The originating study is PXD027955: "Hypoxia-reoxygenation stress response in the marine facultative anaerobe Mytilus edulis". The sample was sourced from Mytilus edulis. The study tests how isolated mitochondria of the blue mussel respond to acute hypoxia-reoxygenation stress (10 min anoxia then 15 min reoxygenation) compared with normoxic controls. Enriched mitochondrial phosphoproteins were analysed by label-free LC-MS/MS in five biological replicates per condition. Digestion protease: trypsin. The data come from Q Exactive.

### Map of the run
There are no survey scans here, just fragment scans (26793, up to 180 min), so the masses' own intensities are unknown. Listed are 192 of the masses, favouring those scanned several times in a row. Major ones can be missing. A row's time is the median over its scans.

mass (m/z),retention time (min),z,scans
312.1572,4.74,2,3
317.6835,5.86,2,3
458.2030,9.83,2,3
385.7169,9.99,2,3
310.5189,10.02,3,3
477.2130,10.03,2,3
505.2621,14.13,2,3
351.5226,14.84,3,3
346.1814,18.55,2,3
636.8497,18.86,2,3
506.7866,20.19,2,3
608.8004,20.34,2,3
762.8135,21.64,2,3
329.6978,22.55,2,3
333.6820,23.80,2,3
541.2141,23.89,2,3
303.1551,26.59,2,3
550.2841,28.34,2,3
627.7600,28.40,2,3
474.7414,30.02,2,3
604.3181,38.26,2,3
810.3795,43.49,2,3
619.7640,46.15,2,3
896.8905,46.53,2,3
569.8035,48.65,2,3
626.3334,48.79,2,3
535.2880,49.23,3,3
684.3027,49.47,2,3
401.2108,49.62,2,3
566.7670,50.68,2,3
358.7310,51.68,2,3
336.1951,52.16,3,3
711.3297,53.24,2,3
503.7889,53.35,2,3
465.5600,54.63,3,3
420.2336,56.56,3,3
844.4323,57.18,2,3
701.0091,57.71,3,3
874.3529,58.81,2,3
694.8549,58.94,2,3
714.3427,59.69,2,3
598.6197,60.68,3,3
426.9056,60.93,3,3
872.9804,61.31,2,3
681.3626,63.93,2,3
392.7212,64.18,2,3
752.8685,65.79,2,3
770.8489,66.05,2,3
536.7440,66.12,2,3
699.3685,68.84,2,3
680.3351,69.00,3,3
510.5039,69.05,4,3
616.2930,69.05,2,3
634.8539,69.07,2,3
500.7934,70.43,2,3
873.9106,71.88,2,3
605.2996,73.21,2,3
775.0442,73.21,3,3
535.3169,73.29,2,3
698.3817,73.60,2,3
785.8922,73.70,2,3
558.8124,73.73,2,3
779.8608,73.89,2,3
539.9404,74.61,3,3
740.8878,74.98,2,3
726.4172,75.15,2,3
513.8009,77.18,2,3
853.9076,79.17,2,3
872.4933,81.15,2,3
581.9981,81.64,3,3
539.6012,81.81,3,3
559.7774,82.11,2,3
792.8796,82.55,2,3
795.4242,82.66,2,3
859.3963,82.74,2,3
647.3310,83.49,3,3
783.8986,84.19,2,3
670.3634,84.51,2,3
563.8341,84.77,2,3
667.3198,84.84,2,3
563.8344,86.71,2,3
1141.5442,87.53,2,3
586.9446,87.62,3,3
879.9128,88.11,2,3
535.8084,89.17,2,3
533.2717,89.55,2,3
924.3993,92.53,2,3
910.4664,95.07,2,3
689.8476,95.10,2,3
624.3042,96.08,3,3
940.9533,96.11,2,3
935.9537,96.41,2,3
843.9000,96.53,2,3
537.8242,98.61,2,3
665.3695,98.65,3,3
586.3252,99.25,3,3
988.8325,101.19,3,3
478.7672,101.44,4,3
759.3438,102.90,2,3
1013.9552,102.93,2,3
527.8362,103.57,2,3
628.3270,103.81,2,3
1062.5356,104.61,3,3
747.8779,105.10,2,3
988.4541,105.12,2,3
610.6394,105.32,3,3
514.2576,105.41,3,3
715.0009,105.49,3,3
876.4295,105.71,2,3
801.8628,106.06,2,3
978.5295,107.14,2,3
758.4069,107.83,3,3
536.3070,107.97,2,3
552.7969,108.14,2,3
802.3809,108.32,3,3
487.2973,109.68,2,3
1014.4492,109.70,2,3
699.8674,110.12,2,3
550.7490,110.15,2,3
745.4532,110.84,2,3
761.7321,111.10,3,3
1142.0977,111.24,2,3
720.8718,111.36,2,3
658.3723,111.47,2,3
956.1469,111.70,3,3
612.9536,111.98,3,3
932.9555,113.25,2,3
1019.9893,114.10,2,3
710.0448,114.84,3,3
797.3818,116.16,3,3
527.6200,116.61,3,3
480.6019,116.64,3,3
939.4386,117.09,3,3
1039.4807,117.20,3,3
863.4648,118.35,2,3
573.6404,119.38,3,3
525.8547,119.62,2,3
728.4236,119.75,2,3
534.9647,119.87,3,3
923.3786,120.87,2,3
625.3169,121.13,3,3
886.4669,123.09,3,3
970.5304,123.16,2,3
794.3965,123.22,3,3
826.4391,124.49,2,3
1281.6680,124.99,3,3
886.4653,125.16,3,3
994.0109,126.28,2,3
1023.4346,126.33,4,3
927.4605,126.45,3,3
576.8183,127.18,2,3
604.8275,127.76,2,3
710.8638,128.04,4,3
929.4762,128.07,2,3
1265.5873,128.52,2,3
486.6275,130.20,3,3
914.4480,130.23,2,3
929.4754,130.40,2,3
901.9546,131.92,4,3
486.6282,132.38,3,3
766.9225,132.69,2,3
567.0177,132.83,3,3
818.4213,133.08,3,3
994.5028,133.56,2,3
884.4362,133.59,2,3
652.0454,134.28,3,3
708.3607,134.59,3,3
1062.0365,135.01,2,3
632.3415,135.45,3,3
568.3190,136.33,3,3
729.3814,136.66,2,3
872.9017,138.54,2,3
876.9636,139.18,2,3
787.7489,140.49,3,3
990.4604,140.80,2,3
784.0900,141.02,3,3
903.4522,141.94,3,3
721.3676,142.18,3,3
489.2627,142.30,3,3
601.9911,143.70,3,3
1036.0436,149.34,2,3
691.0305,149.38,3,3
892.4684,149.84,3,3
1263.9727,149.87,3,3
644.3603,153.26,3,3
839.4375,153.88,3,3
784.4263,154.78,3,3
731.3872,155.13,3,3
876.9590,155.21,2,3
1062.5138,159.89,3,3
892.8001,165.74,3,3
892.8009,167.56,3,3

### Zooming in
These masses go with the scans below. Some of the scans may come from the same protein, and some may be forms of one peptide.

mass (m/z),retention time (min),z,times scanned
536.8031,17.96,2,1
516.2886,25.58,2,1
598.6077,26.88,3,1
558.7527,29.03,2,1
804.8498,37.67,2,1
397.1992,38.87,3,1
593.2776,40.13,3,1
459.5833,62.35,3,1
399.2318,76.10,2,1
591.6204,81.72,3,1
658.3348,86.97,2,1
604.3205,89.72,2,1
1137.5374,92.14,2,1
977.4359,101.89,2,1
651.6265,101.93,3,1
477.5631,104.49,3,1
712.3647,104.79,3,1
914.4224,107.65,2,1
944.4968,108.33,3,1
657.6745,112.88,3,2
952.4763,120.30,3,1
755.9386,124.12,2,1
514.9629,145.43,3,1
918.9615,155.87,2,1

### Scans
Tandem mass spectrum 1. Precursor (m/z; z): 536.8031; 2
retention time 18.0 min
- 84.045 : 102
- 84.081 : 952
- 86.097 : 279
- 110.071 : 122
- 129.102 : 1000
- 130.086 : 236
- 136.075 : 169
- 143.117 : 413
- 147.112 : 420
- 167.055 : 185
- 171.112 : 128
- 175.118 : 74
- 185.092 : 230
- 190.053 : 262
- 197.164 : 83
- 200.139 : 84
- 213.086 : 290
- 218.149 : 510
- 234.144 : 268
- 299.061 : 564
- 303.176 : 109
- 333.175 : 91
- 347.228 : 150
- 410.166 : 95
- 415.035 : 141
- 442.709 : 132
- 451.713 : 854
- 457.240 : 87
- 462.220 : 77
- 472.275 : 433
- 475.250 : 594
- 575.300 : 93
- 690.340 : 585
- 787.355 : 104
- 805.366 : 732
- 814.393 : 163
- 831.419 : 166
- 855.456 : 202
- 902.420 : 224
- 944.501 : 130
Annotated peaks:
147.112,y1 +K
218.149,y2 +A
333.175,y3 +D
462.220,y4 +E
575.300,y5 +I
831.419,y7 +QQ
944.501,y8 +L
855.456,b7
129.102,y1-H2O
130.086,y1-NH3
200.139,y2-H2O
814.393,y7-NH3
84.045,imm. E-H2O
84.081,imm. K-NH3
86.097,imm. L/I
Candidates:
#1 KLQQIEDAK [99%]

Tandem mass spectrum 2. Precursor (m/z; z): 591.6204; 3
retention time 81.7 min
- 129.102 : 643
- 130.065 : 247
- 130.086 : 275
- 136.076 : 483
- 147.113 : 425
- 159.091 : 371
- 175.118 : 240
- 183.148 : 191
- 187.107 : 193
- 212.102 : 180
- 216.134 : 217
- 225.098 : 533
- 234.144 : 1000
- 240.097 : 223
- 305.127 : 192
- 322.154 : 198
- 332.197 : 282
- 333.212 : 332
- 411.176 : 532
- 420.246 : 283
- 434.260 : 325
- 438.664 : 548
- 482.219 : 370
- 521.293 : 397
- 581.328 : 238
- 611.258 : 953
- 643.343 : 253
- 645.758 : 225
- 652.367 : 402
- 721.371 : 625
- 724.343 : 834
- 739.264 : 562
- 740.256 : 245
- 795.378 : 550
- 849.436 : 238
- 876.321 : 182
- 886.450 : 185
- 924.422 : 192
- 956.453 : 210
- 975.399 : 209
Annotated peaks:
147.113,y1 +K
234.144,y2 +S
333.212,y3 +V
420.246,y4 +S
521.293,y5 +T
721.371,y7 +EA
849.436,y8 +Q
225.098,b2 +SH
411.176,b3 +W
482.219,b4 +A
611.258,b5 +E
724.343,b6 +L
795.378,b7 +A
924.422,b8 +E
129.102,y1-H2O
130.086,y1-NH3
216.134,y2-H2O
187.107,SV internal
159.091,imm. W
Candidates:
#1 SHWAELAEQEATSVSK [99%]

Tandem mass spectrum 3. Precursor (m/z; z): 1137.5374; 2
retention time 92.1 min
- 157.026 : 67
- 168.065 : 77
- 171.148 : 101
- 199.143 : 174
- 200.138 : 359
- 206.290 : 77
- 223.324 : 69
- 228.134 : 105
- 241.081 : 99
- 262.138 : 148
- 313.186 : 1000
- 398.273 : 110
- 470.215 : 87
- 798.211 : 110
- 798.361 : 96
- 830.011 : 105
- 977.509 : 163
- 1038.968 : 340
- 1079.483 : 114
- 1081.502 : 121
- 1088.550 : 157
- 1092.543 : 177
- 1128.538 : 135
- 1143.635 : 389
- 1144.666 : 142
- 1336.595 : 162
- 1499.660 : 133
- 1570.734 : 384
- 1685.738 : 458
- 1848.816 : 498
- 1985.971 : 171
Annotated peaks:
262.138,y2 +DK
977.509,y8
1092.543,y9 +D
1336.595,y11 +ED
1499.660,y12 +Y
1570.734,y13 +A
1685.738,y14 +D
1848.816,y15 +Y
199.143,b2 +VV
313.186,b3 +N
1079.483,y18-NH3(2+)
171.148,a2
1128.538,p-H2O(2+)
200.138,NI-CO internal
228.134,NI internal
Candidates:
#1 VVNIYDAYEDDRFNQAVDK [99%]

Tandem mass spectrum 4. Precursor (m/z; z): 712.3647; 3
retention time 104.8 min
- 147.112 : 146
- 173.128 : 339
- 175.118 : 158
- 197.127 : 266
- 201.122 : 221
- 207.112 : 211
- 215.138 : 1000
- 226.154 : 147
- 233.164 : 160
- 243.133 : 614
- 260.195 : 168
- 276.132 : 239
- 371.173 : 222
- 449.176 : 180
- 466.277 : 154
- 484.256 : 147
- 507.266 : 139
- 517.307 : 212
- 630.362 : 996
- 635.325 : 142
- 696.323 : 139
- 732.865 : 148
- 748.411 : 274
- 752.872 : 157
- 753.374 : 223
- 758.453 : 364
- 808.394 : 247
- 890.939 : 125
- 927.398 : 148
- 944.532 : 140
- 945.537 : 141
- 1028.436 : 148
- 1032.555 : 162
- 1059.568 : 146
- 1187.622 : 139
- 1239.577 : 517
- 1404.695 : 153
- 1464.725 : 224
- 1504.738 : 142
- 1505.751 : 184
Annotated peaks:
147.112,y1 +K
260.195,y2 +I
630.362,y5 +PC[Propionamide]V
758.453,y6 +K
944.532,y7 +W
1187.622,y9 +EN
1504.738,y12 +TTD
752.872,y12(2+)
243.133,b2 +EL
808.394,y13-NH3(2+)
215.138,a2
226.154,KP internal
276.132,FQ internal
371.173,PC[Propionamide]V internal
484.256,PC[Propionamide]VI internal
753.374,y12(2+) 13C
945.537,y7 13C
1505.751,y12 13C
Candidates:
#1 ELLFQTTDENWKPC[Propionamide]VIK [70%]

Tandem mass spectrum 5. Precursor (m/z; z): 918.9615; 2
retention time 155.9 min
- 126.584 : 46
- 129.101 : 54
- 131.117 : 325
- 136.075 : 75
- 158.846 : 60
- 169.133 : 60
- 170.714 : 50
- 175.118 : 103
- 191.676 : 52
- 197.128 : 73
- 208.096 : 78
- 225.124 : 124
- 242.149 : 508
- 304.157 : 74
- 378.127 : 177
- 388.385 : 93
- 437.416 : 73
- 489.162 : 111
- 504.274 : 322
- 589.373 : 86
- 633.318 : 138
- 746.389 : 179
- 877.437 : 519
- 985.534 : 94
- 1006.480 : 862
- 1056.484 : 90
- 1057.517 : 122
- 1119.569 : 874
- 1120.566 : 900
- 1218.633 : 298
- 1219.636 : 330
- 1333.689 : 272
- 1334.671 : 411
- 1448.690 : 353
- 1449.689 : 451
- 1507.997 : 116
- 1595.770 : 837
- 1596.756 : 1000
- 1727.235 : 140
Annotated peaks:
175.118,y1 +R
304.157,y2 +E
504.274,y4 +SL
633.318,y5 +E
877.437,y7 +ML
1006.480,y8 +E
1119.569,y9 +L
1218.633,y10 +V
1448.690,y12 +DD
1595.770,y13 +F
242.149,b2 +LQ
225.124,b2-NH3
378.127,FDD internal
1120.566,y9 13C
1219.636,y10 13C
1449.689,y12 13C
Candidates:
#1 LQFDDVLEMLESLER [90%]

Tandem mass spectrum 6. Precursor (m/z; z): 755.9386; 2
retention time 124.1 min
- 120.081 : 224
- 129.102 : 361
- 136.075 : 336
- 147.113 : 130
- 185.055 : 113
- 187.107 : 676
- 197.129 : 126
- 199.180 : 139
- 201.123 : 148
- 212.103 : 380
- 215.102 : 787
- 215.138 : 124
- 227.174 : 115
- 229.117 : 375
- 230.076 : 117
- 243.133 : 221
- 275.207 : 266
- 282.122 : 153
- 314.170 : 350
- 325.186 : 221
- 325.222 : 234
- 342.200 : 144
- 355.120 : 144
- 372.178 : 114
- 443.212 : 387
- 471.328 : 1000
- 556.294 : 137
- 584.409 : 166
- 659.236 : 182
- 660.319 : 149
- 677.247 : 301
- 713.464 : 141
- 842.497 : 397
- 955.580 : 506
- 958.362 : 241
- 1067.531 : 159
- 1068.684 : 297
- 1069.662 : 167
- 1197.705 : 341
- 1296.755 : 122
Annotated peaks:
147.113,y1 +K
275.207,y2 +K
471.328,y4 +PV
584.409,y5 +I
842.497,y7 +EE
955.580,y8 +L
1197.705,y10 +EL
215.102,b2 +DV
314.170,b3 +V
443.212,b4 +E
556.294,b5 +L
129.102,y1-H2O
187.107,a2
197.129,PV internal
199.180,LL-CO internal
201.123,VE-CO internal
215.138,EL-CO internal
227.174,LL internal
229.117,VE internal
243.133,EL internal
325.222,PVK internal
342.200,VEL internal
372.178,LEE internal
Candidates:
#1 DVVELLEEIPVKK [99%]

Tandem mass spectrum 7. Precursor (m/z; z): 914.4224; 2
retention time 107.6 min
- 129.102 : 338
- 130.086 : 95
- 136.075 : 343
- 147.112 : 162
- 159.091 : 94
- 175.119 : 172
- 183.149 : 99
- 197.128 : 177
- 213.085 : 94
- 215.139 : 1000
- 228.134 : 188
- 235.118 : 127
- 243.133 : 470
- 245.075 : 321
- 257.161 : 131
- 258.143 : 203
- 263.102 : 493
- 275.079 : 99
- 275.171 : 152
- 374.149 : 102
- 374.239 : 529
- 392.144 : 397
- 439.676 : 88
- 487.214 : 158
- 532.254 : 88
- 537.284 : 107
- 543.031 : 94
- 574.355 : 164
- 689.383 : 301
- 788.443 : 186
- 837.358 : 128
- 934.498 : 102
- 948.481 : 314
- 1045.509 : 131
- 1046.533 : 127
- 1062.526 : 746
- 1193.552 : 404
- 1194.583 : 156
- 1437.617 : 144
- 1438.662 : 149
Annotated peaks:
147.112,y1 +K
275.171,y2 +Q
374.239,y3 +V
574.355,y5 +TV
689.383,y6 +D
788.443,y7 +V
948.481,y8 +C[Carbamidomethyl]
1062.526,y9 +N
1193.552,y10 +M
1437.617,y12 +DE
243.133,b2 +EI
129.102,y1-H2O
130.086,y1-NH3
257.161,y2-H2O
258.143,y2-NH3
487.214,b4-H2O
215.139,a2
228.134,VQ internal
245.075,DE internal
263.102,FD internal
275.079,NC[Carbamidomethyl] internal
374.149,NC[Carbamidomethyl]V internal
392.144,FDE internal
Candidates:
#1 EIFDEMNC[Carbamidomethyl]VDTVVQK picked at isotope +1 [99%]

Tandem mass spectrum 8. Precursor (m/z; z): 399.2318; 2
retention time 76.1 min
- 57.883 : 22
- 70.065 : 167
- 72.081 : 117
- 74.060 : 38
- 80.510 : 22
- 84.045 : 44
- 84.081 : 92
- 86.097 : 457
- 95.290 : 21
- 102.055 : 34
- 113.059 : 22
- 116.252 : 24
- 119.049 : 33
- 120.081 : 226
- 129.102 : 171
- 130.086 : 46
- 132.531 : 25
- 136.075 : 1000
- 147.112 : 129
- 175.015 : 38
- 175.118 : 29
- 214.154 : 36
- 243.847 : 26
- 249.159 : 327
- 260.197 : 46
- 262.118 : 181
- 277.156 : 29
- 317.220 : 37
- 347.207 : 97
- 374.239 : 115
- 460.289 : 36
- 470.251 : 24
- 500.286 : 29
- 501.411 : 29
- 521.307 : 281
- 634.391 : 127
Annotated peaks:
147.112,y1 +K
260.197,y2 +L
317.220,y3 +G
374.239,y4 +G
521.307,y5 +F
634.391,y6 +L
277.156,b2 +YL
129.102,y1-H2O
130.086,y1-NH3
249.159,a2
262.118,FGG internal
84.081,imm. K-NH3
86.097,imm. L/I
120.081,imm. F
136.075,imm. Y
Candidates:
#1 YLFGGLK [99%]

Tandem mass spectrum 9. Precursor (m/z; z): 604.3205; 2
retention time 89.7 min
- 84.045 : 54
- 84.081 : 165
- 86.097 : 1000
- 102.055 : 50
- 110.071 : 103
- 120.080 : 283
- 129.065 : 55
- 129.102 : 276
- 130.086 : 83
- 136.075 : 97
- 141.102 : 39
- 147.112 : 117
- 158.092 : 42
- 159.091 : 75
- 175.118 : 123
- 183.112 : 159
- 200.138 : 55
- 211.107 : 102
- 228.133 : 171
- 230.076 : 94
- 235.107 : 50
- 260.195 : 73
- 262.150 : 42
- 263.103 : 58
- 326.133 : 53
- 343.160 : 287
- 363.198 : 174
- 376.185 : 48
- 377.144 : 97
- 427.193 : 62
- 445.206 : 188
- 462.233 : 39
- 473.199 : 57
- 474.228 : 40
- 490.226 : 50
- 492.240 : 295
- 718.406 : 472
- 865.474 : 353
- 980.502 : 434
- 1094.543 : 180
Annotated peaks:
175.118,y1 +R
262.150,y2 +S
363.198,y3 +T
492.240,y4 +E
718.406,y6 +LL
865.474,y7 +F
980.502,y8 +D
1094.543,y9 +N
228.133,b2 +LN
343.160,b3 +D
490.226,b4 +F
158.092,y1-NH3
474.228,y4-H2O
211.107,b2-NH3
326.133,b3-NH3
473.199,b4-NH3
200.138,a2
462.233,a4
230.076,ND internal
235.107,DF-CO internal
263.103,DF internal
376.185,DFL internal
377.144,NDF internal
84.045,imm. E-H2O
86.097,imm. L/I
102.055,imm. E
120.080,imm. F
Candidates:
#1 LNDFLLETSR [99%]

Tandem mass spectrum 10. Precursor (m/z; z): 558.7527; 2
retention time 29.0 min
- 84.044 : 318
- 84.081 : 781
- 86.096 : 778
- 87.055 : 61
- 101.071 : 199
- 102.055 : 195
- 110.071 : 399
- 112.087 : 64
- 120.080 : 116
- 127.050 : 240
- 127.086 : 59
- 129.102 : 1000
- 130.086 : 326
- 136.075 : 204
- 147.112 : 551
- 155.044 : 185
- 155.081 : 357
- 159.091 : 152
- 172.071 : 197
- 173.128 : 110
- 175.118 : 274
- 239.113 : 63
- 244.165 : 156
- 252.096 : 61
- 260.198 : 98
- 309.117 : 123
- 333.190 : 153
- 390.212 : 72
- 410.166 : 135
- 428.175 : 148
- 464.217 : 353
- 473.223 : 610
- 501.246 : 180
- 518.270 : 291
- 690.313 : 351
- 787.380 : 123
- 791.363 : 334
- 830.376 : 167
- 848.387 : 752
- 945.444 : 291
Annotated peaks:
147.112,y1 +K
333.190,y2 +W
390.212,y3 +G
518.270,y4 +Q
690.313,y6 +GD
791.363,y7 +T
848.387,y8 +G
945.444,y9 +P
473.223,y9(2+)
172.071,b2 +GN
129.102,y1-H2O
130.086,y1-NH3
501.246,y4-NH3
830.376,y8-H2O
464.217,y9-H2O(2+)
155.044,b2-NH3
252.096,b3-NH3
309.117,b4-NH3
410.166,b5-NH3
127.086,PG-CO internal
155.081,PG internal
428.175,PGTGD internal
84.044,imm. Q-NH3
84.081,imm. K-NH3
87.055,imm. N
101.071,imm. Q
159.091,imm. W
Candidates:
#1 GNPGTGDQGWK [90%]

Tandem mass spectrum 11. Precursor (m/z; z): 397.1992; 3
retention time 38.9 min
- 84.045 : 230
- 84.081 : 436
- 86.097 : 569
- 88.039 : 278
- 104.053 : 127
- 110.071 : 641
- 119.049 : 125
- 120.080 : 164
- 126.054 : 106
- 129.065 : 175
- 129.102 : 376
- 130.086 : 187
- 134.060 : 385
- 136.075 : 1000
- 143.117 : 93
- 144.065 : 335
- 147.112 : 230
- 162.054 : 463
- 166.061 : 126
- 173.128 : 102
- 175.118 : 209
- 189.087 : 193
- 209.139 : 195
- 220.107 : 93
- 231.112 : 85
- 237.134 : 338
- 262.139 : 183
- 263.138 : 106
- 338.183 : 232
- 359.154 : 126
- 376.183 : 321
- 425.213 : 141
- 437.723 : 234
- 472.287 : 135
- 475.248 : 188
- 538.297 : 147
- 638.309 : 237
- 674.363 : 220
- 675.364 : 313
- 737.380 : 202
Annotated peaks:
147.112,y1 +K
262.139,y2 +D
376.183,y3 +N
475.248,y4 +V
638.309,y5 +Y
737.380,y6 +V
437.723,y7(2+) +H
129.102,y1-H2O
130.086,y1-NH3
359.154,y3-NH3
88.039,a1
189.087,a2
209.139,VH-CO internal
237.134,VH internal
263.138,VY internal
338.183,TVH internal
84.081,imm. K-NH3
110.071,imm. H
136.075,imm. Y
Candidates:
#1 DTVHVYVNDK [99%]

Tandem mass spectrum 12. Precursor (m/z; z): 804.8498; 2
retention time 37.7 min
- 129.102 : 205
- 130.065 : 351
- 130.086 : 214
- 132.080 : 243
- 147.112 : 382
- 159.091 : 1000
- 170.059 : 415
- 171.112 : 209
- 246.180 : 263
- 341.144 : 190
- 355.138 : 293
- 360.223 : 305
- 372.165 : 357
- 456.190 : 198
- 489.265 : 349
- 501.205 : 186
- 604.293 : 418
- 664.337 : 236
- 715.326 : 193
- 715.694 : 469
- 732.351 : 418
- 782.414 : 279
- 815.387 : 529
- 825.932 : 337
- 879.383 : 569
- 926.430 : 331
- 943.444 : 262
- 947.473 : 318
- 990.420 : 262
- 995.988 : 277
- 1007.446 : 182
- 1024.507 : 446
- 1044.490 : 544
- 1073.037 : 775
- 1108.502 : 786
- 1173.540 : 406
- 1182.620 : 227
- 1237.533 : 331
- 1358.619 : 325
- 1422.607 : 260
Annotated peaks:
147.112,y1 +K
246.180,y2 +V
360.223,y3 +N
489.265,y4 +E
604.293,y5 +D
732.351,y6 +Q
879.383,y7 +M[Oxidation]
1007.446,y8 +Q
1108.502,y9 +T
1237.533,y10 +E
1422.607,y12 +GQ
372.165,b3 +WGQ
501.205,b4 +E
129.102,y1-H2O
130.086,y1-NH3
715.326,y6-NH3
815.387,y7-CH4SO
943.444,y8-CH4SO
990.420,y8-NH3
1044.490,y9-CH4SO
1173.540,y10-CH4SO
1358.619,y12-CH4SO
355.138,b3-NH3
159.091,imm. W
Candidates:
#1 WGQETQM[Oxidation]QDENVK [99%]

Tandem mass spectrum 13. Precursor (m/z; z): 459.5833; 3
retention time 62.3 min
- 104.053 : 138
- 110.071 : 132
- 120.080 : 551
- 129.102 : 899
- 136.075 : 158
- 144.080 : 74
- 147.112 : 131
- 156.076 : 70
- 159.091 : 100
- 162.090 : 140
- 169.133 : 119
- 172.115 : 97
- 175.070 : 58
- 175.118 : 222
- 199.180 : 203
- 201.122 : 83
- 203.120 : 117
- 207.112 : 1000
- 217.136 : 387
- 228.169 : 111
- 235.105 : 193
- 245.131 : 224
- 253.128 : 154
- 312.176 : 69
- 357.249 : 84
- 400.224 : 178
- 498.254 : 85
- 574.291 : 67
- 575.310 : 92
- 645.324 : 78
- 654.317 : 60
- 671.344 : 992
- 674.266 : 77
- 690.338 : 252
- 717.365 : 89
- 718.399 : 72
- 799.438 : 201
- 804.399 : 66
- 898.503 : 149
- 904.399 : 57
Annotated peaks:
175.118,y1 +R
574.291,y5
671.344,y6 +P
799.438,y7 +K
400.224,y7(2+)
898.503,y8 +V
235.105,b2 +SF
654.317,y6-NH3
207.112,a2
217.136,IM-CO internal
228.169,VK internal
245.131,IM internal
104.053,imm. M
120.080,imm. F
Candidates:
#1 SFIMVKPDGVQR [99%]

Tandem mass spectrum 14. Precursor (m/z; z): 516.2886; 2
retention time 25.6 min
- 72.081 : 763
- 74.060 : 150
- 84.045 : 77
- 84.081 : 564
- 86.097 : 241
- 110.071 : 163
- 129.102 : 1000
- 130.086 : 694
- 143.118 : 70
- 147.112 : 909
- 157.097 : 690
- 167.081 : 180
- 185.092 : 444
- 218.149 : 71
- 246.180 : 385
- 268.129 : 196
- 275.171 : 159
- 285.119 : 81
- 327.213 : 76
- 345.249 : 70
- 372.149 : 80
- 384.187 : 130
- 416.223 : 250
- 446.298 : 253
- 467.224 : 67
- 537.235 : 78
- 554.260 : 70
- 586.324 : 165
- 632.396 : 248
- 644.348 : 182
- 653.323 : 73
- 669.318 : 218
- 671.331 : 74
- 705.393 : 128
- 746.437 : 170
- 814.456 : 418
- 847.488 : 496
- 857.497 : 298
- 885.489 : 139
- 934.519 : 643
Annotated peaks:
147.112,y1 +K
246.180,y2 +V
345.249,y3 +V
446.298,y4 +T
632.396,y6 +SV
746.437,y7 +N
847.488,y8 +T
934.519,y9 +S
185.092,b2 +PS
129.102,y1-H2O
130.086,y1-NH3
167.081,b2-H2O
268.129,b3-H2O
669.318,b7-H2O
157.097,a2
72.081,imm. V
74.060,imm. T
84.081,imm. K-NH3
Candidates:
#1 PSTNSVTVVK [99%]

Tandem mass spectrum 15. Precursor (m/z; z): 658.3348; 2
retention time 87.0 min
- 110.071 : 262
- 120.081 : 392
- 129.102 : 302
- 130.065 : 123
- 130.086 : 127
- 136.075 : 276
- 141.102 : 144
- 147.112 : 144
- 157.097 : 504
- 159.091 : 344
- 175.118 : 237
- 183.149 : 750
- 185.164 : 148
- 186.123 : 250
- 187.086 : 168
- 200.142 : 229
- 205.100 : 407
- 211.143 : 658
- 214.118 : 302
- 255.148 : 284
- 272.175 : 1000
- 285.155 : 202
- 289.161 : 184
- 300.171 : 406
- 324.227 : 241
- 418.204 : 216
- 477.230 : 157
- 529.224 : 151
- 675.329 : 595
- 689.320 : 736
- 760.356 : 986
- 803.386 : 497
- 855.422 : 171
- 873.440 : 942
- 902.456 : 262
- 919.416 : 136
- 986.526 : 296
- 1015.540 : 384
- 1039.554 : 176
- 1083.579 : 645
Annotated peaks:
175.118,y1 +R
289.161,y2 +N
418.204,y3 +E
689.320,y6 +GVD
760.356,y7 +A
873.440,y8 +L
986.526,y9 +L
1083.579,y10 +P
855.422,y8-H2O
205.100,a2
324.227,PLL internal
Candidates:
#1 TMPLLAGVDENR [99%]

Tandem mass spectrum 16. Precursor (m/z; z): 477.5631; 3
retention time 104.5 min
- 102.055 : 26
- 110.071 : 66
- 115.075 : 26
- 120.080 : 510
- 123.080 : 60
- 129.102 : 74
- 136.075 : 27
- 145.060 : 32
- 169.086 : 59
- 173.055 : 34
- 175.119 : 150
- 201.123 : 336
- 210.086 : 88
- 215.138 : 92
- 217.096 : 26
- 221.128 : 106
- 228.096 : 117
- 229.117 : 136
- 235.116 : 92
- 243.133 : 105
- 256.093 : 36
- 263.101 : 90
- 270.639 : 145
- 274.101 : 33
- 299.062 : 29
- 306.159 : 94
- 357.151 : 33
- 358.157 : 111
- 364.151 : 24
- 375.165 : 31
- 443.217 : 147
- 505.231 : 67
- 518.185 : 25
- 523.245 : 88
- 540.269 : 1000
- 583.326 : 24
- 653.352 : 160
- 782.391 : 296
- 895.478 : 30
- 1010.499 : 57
Annotated peaks:
175.119,y1 +R
306.159,y2 +M
443.217,y3 +H
540.269,y4 +P
270.639,y4(2+)
653.352,y5 +I
782.391,y6 +E
895.478,y7 +I
1010.499,y8 +D
173.055,b2 +DG
274.101,b3 +T
523.245,y4-NH3
256.093,b3-H2O
518.185,b5-H2O
145.060,a2
201.123,DI-CO internal
215.138,IE-CO internal
229.117,DI internal
235.116,PH internal
243.133,IE internal
263.101,FD internal
358.157,DIE internal
364.151,TFD internal
505.231,FDIE internal
102.055,imm. E
110.071,imm. H
120.080,imm. F
Candidates:
#1 DGTFDIEIPHMR [99%]

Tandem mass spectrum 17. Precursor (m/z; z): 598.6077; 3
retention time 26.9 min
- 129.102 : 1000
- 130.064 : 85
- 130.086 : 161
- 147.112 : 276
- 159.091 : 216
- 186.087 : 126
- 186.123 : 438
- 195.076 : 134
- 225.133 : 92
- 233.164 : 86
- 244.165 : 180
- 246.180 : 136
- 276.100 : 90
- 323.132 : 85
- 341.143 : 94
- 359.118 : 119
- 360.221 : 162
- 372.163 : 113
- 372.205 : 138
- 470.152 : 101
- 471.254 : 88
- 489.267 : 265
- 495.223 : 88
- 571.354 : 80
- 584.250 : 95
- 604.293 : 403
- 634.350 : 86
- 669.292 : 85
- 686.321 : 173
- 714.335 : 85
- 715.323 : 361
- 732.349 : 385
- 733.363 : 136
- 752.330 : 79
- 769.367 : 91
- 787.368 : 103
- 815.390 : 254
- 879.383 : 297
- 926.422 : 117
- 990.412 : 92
Against scan 12, this peptide measures about 185.12 Da heavier. Recurring here: that scan's y1, y2, y3, y4, y5, y6 and y7. Shifted by that mass: that scan's b4 to 686.321 (b6 here).
Annotated peaks:
147.112,y1 +K
246.180,y2 +V
360.221,y3 +N
489.267,y4 +E
604.293,y5 +D
732.349,y6 +Q
879.383,y7 +M[Oxidation]
186.123,b2 +GK
372.205,b3 +W
686.321,b6 +GQE
787.368,b7 +T
129.102,y1-H2O
130.086,y1-NH3
471.254,y4-H2O
714.335,y6-H2O
715.323,y6-NH3
815.390,y7-CH4SO
990.412,y8-NH3
495.223,y8-H2O(2+)
669.292,b6-NH3
769.367,b7-H2O
186.087,GQ internal
276.100,QM[Oxidation] internal
359.118,DEN internal
372.163,WGQ internal
159.091,imm. W
Candidates:
#1 GKWGQETQM[Oxidation]QDENVK [99%]

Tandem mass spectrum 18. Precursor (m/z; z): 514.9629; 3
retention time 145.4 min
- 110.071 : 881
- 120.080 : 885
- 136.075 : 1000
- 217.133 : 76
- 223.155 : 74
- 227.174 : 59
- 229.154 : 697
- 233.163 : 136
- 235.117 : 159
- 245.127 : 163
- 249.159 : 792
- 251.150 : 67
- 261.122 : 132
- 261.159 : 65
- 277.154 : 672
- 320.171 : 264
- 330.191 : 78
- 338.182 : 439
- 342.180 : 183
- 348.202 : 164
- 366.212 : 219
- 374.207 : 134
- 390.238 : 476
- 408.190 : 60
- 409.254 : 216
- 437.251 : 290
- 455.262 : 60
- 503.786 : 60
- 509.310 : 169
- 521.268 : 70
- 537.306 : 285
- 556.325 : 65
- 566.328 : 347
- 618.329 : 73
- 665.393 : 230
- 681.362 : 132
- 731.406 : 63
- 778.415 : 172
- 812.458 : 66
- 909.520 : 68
Annotated peaks:
229.154,y2 +PL
366.212,y3 +H
566.328,y5 +SI
665.393,y6 +V
812.458,y7 +F
909.520,y8 +P
455.262,y8(2+)
503.786,y9(2+) +P
277.154,b2 +YI
390.238,b3 +I
537.306,b4 +F
731.406,b6 +PP
348.202,y3-H2O
249.159,a2
509.310,a4
217.133,FP-CO internal
223.155,IH-CO internal
227.174,II internal
233.163,IF-CO internal
235.117,HP internal
245.127,FP internal
251.150,IH internal
261.159,IF internal
320.171,SIH-H2O internal
338.182,SIH internal
342.180,FPP internal
437.251,VSIH internal
110.071,imm. H
120.080,imm. F
136.075,imm. Y
Candidates:
#1 YIIFPPFVSIHPL [99%]

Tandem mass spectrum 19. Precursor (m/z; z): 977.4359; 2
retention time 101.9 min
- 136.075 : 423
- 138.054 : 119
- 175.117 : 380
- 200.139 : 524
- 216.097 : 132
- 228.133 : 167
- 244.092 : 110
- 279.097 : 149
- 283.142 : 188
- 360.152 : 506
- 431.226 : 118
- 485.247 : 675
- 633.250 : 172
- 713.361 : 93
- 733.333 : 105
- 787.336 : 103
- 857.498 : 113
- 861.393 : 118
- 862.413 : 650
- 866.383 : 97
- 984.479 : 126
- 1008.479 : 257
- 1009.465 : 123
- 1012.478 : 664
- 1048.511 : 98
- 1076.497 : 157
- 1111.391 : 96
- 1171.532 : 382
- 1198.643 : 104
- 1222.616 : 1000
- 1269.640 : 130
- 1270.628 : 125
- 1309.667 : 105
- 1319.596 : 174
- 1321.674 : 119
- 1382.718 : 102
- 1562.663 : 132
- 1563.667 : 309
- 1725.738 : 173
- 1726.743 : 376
Annotated peaks:
175.117,y1 +R
861.393,y7
1008.479,y8 +F
1171.532,y9 +Y
1562.663,y12 +DEF
1725.738,y13 +Y
228.133,b2 +NL
200.139,a2
136.075,imm. Y
1563.667,y12 13C
1726.743,y13 13C
Candidates:
#1 NLYDEFYFQGDEEKR picked at isotope +1 [90%]

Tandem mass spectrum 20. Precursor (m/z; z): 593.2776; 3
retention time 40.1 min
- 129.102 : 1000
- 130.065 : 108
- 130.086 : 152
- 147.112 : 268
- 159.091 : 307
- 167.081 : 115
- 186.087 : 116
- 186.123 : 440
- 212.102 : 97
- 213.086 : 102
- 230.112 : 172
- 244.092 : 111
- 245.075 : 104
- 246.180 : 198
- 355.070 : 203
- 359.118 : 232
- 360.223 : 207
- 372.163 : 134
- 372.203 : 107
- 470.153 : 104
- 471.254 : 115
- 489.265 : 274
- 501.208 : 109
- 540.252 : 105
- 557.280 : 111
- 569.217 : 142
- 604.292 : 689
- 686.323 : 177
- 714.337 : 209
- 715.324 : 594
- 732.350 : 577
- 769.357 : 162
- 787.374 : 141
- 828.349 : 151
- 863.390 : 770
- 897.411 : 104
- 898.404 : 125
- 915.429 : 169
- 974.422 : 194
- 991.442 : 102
Relative to scan 17, the neutral mass is about 15.99 Da lighter. Recurring here: that scan's b6, b7, y1, y2, y3, y4, y5 and y6. Moved by the same mass: that scan's y7 to 863.390.
Annotated peaks:
147.112,y1 +K
246.180,y2 +V
360.223,y3 +N
489.265,y4 +E
604.292,y5 +D
732.350,y6 +Q
863.390,y7 +M
991.442,y8 +Q
186.123,b2 +GK
372.203,b3 +W
557.280,b5 +GQ
686.323,b6 +E
787.374,b7 +T
915.429,b8 +Q
129.102,y1-H2O
130.086,y1-NH3
471.254,y4-H2O
714.337,y6-H2O
715.324,y6-NH3
974.422,y8-NH3
540.252,b5-NH3
769.357,b7-H2O
897.411,b8-H2O
898.404,b8-NH3
186.087,GQ internal
212.102,TQ-H2O internal
230.112,TQ internal
244.092,QD internal
245.075,DE internal
359.118,DEN internal
372.163,WGQ internal
501.208,WGQE internal
159.091,imm. W
Candidates:
#1 GKWGQETQMQDENVK [99%]

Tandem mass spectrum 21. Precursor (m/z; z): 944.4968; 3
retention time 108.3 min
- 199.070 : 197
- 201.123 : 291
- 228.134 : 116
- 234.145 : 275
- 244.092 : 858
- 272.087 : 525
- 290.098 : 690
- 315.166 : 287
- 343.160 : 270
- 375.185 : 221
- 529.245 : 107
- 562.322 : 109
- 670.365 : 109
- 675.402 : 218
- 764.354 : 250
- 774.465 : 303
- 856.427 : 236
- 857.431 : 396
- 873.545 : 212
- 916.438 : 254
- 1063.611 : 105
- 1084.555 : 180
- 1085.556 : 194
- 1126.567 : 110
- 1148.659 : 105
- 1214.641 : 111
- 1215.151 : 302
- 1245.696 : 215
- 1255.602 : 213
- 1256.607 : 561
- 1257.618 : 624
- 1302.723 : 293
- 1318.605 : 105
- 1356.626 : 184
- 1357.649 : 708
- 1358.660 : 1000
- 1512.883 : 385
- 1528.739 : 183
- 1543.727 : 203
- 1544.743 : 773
Annotated peaks:
234.145,y2 +SK
562.322,y5 +NTL
675.402,y6 +L
774.465,y7 +V
873.545,y8 +V
1148.659,y11 +SST
1245.696,y12 +P
1302.723,y13 +G
1512.883,y15 +PI
1214.641,y23(2+)
290.098,b3 +SSD
1318.605,b12
1528.739,b14 +PI
272.087,b3-H2O
1126.567,b22-NH3(2+)
375.185,SSTV internal
1215.151,y23(2+) 13C
Candidates:
#1 SSDIN[Deamidated]GMSLHFKPIGPSSTVVLNTLSK picked at isotope +1 [90%]

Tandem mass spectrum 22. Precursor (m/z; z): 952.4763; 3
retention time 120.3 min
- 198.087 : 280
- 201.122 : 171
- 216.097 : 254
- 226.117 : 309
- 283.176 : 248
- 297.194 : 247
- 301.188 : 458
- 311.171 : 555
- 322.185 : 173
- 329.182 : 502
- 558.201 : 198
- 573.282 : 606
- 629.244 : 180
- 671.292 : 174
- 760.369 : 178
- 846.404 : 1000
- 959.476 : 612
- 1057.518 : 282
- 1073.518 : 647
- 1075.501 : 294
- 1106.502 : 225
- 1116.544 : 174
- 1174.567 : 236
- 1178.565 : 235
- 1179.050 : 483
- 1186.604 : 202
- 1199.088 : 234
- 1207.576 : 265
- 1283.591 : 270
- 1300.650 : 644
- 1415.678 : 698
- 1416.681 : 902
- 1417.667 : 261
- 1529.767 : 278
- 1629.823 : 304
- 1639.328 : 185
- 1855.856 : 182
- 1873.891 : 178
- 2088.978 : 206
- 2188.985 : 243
Annotated peaks:
322.185,y2 +FR
573.282,y4 +NH
846.404,y6 +SW
959.476,y7 +L
1073.518,y8 +N
1186.604,y9 +L
1300.650,y10 +N
1415.678,y11 +D
1629.823,y13 +TI
2088.978,y17
1178.565,y20(2+) +PAV
216.097,b3 +AGS
329.182,b4 +I
1855.856,y15-NH3
198.087,b3-H2O
311.171,b4-H2O
1207.576,b13-H2O
301.188,a4
201.122,SI internal
226.117,GPA internal
1416.681,y11 13C
Candidates:
#1 AGSIIGPAVSENETIDNLNLSWNHFR picked at isotope +1 [85%]
#2 AGSIIGPAVSEN[Deamidated]ETIDNLNLSWNHFR [15%]

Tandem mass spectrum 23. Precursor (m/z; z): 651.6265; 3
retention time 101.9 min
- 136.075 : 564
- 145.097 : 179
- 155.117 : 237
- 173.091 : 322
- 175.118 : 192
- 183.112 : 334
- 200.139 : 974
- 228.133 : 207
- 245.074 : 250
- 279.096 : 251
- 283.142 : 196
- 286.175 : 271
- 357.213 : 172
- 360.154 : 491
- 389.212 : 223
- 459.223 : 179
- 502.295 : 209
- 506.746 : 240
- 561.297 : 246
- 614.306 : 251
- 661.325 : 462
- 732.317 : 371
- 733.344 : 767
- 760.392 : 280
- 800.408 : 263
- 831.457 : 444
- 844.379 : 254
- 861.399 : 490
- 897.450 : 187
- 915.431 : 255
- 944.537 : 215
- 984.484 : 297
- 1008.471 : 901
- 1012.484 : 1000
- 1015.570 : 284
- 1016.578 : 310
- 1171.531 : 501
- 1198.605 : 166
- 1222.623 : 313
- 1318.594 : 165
Annotated peaks:
175.118,y1 +R
561.297,y4 +EEK
733.344,y6 +GD
861.399,y7 +Q
1008.471,y8 +F
1171.531,y9 +Y
1318.594,y10 +F
228.133,b2 +NL
844.379,y7-NH3
200.139,a2
136.075,imm. Y
Candidates:
#1 NLYDEFYFQGDEEKR [99%]
Likely also present: TGDPFDVPIPDSVGC[Carbamidomethyl]HLK (3+, m/z 651.98): y5 614.306, b7 732.317, y7 800.408, y8 915.431, y9 1012.484, y11 1222.623

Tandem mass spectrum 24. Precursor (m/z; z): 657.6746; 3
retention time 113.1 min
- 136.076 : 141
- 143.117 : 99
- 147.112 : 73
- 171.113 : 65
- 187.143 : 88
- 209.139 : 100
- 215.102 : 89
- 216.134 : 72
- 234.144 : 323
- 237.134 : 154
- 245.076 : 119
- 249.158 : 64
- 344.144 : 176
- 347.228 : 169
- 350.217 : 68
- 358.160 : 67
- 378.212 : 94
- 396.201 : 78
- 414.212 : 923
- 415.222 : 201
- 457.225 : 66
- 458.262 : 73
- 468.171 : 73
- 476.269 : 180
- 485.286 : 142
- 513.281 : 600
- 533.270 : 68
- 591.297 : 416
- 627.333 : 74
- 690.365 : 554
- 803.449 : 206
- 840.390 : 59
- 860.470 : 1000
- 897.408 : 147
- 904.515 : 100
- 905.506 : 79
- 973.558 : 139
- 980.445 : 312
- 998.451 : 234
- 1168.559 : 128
Annotated peaks:
147.112,y1 +K
234.144,y2 +S
347.228,y3 +I
476.269,y4 +E
591.297,y5 +D
690.365,y6 +V
803.449,y7 +L
860.470,y8 +G
973.558,y9 +L
414.212,b3 +YLH
513.281,b4 +V
840.390,b7 +PDD
897.408,b8 +G
998.451,b9 +T
1168.559,b11 +LG
216.134,y2-H2O
458.262,y4-H2O
396.201,b3-H2O
980.445,b9-H2O
249.158,a2
485.286,a4
143.117,LG-CO internal
171.113,LG internal
209.139,HV-CO internal
215.102,VD internal
237.134,HV internal
245.076,DE internal
344.144,VDE internal
350.217,LHV internal
358.160,DEI internal
457.225,LVDE internal
136.076,imm. Y
Candidates:
#1 YLHVPDDGTLGLVDEISK [99%]

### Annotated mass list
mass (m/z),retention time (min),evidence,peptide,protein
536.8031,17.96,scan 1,KLQQIEDAK,VPS13A_C (A0A8S3ST88)
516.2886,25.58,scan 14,PSTNSVTVVK,Peptidase M60 domain-containing protein (A0A8S3RKI2)
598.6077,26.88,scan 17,GKWGQETQM[Oxidation]QDENVK,Galectin (A0A8S3RA59)
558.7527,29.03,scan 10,GNPGTGDQGWK,RNA helicase (A0A8S3PNU5)
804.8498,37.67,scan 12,WGQETQM[Oxidation]QDENVK,Galectin (A0A8S3RA59)
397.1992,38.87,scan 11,DTVHVYVNDK,Galectin (A0A8S3RA59)
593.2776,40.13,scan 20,GKWGQETQMQDENVK,Galectin (A0A8S3RA59)
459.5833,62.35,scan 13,SFIMVKPDGVQR,Nucleoside diphosphate kinase (A0A8S3ULS9)
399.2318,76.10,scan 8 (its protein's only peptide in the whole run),YLFGGLK,(S)-3-amino-2-methylpropionate transaminase (A0A8S3R6D8) (rests on one peptide)
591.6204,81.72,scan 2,SHWAELAEQEATSVSK,Phosphodiesterase (A0A8S3UDW2)
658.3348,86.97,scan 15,TMPLLAGVDENR,Phosphodiesterase (A0A8S3UDW2)
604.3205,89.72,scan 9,LNDFLLETSR,Phosphodiesterase (A0A8S3UDW2)
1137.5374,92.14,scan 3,VVNIYDAYEDDRFNQAVDK,Phosphodiesterase (A0A8S3UDW2)
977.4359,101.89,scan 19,NLYDEFYFQGDEEKR picked at isotope +1,Phosphodiesterase (A0A8S3UDW2)
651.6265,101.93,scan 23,NLYDEFYFQGDEEKR,Phosphodiesterase (A0A8S3UDW2)
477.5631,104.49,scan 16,DGTFDIEIPHMR,Phosphodiesterase (A0A8S3UDW2)
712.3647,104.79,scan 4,ELLFQTTDENWKPC[Propionamide]VIK (uncertain),"VPS13A_C (A0A8S3ST88), if the peptide is right"
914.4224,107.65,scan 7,EIFDEMNC[Carbamidomethyl]VDTVVQK picked at isotope +1,Phosphodiesterase (A0A8S3UDW2)
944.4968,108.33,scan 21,SSDIN[Deamidated]GMSLHFKPIGPSSTVVLNTLSK picked at isotope +1,Galectin (A0A8S3RA59)
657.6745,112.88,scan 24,YLHVPDDGTLGLVDEISK,Peptidase M60 domain-containing protein (A0A8S3RKI2)
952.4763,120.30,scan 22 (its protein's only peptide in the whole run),AGSIIGPAVSENETIDNLNLSWNHFR picked at isotope +1,Uncharacterized protein (A0A8S3UGY9) (rests on one peptide)
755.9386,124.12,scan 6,DVVELLEEIPVKK,Peptidase M60 domain-containing protein (A0A8S3RKI2)
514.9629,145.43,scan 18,YIIFPPFVSIHPL,Galectin (A0A8S3RA59)
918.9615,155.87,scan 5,LQFDDVLEMLESLER,VPS13A_C (A0A8S3ST88)

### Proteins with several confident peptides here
- Scans 1 and 5: 2 peptides of VPS13A_C (MEDL_35126, A0A8S3ST88). These scans cover residues 150-158 and 329-343 of its 427 residues. Scan 4 may belong here too.
- Scans 2, 3, 7, 9, 15, 16, 19 and 23: 7 peptides of Phosphodiesterase (MEDL_56174, A0A8S3UDW2). These scans cover residues 280-304, 372-390, 674-685, 714-728 and 771-798 of its 806 residues.
- Scans 6, 14 and 24: 3 peptides of Peptidase M60 domain-containing protein (MEDL_24030, A0A8S3RKI2). These scans cover residues 129-141, 150-159 and 266-283 of its 1157 residues.
- Scans 11, 12, 17, 18, 20 and 21: 5 peptides of Galectin (MEDL_20561, A0A8S3RA59). These scans cover residues 75-116, 134-143 and 160-172 of its 172 residues.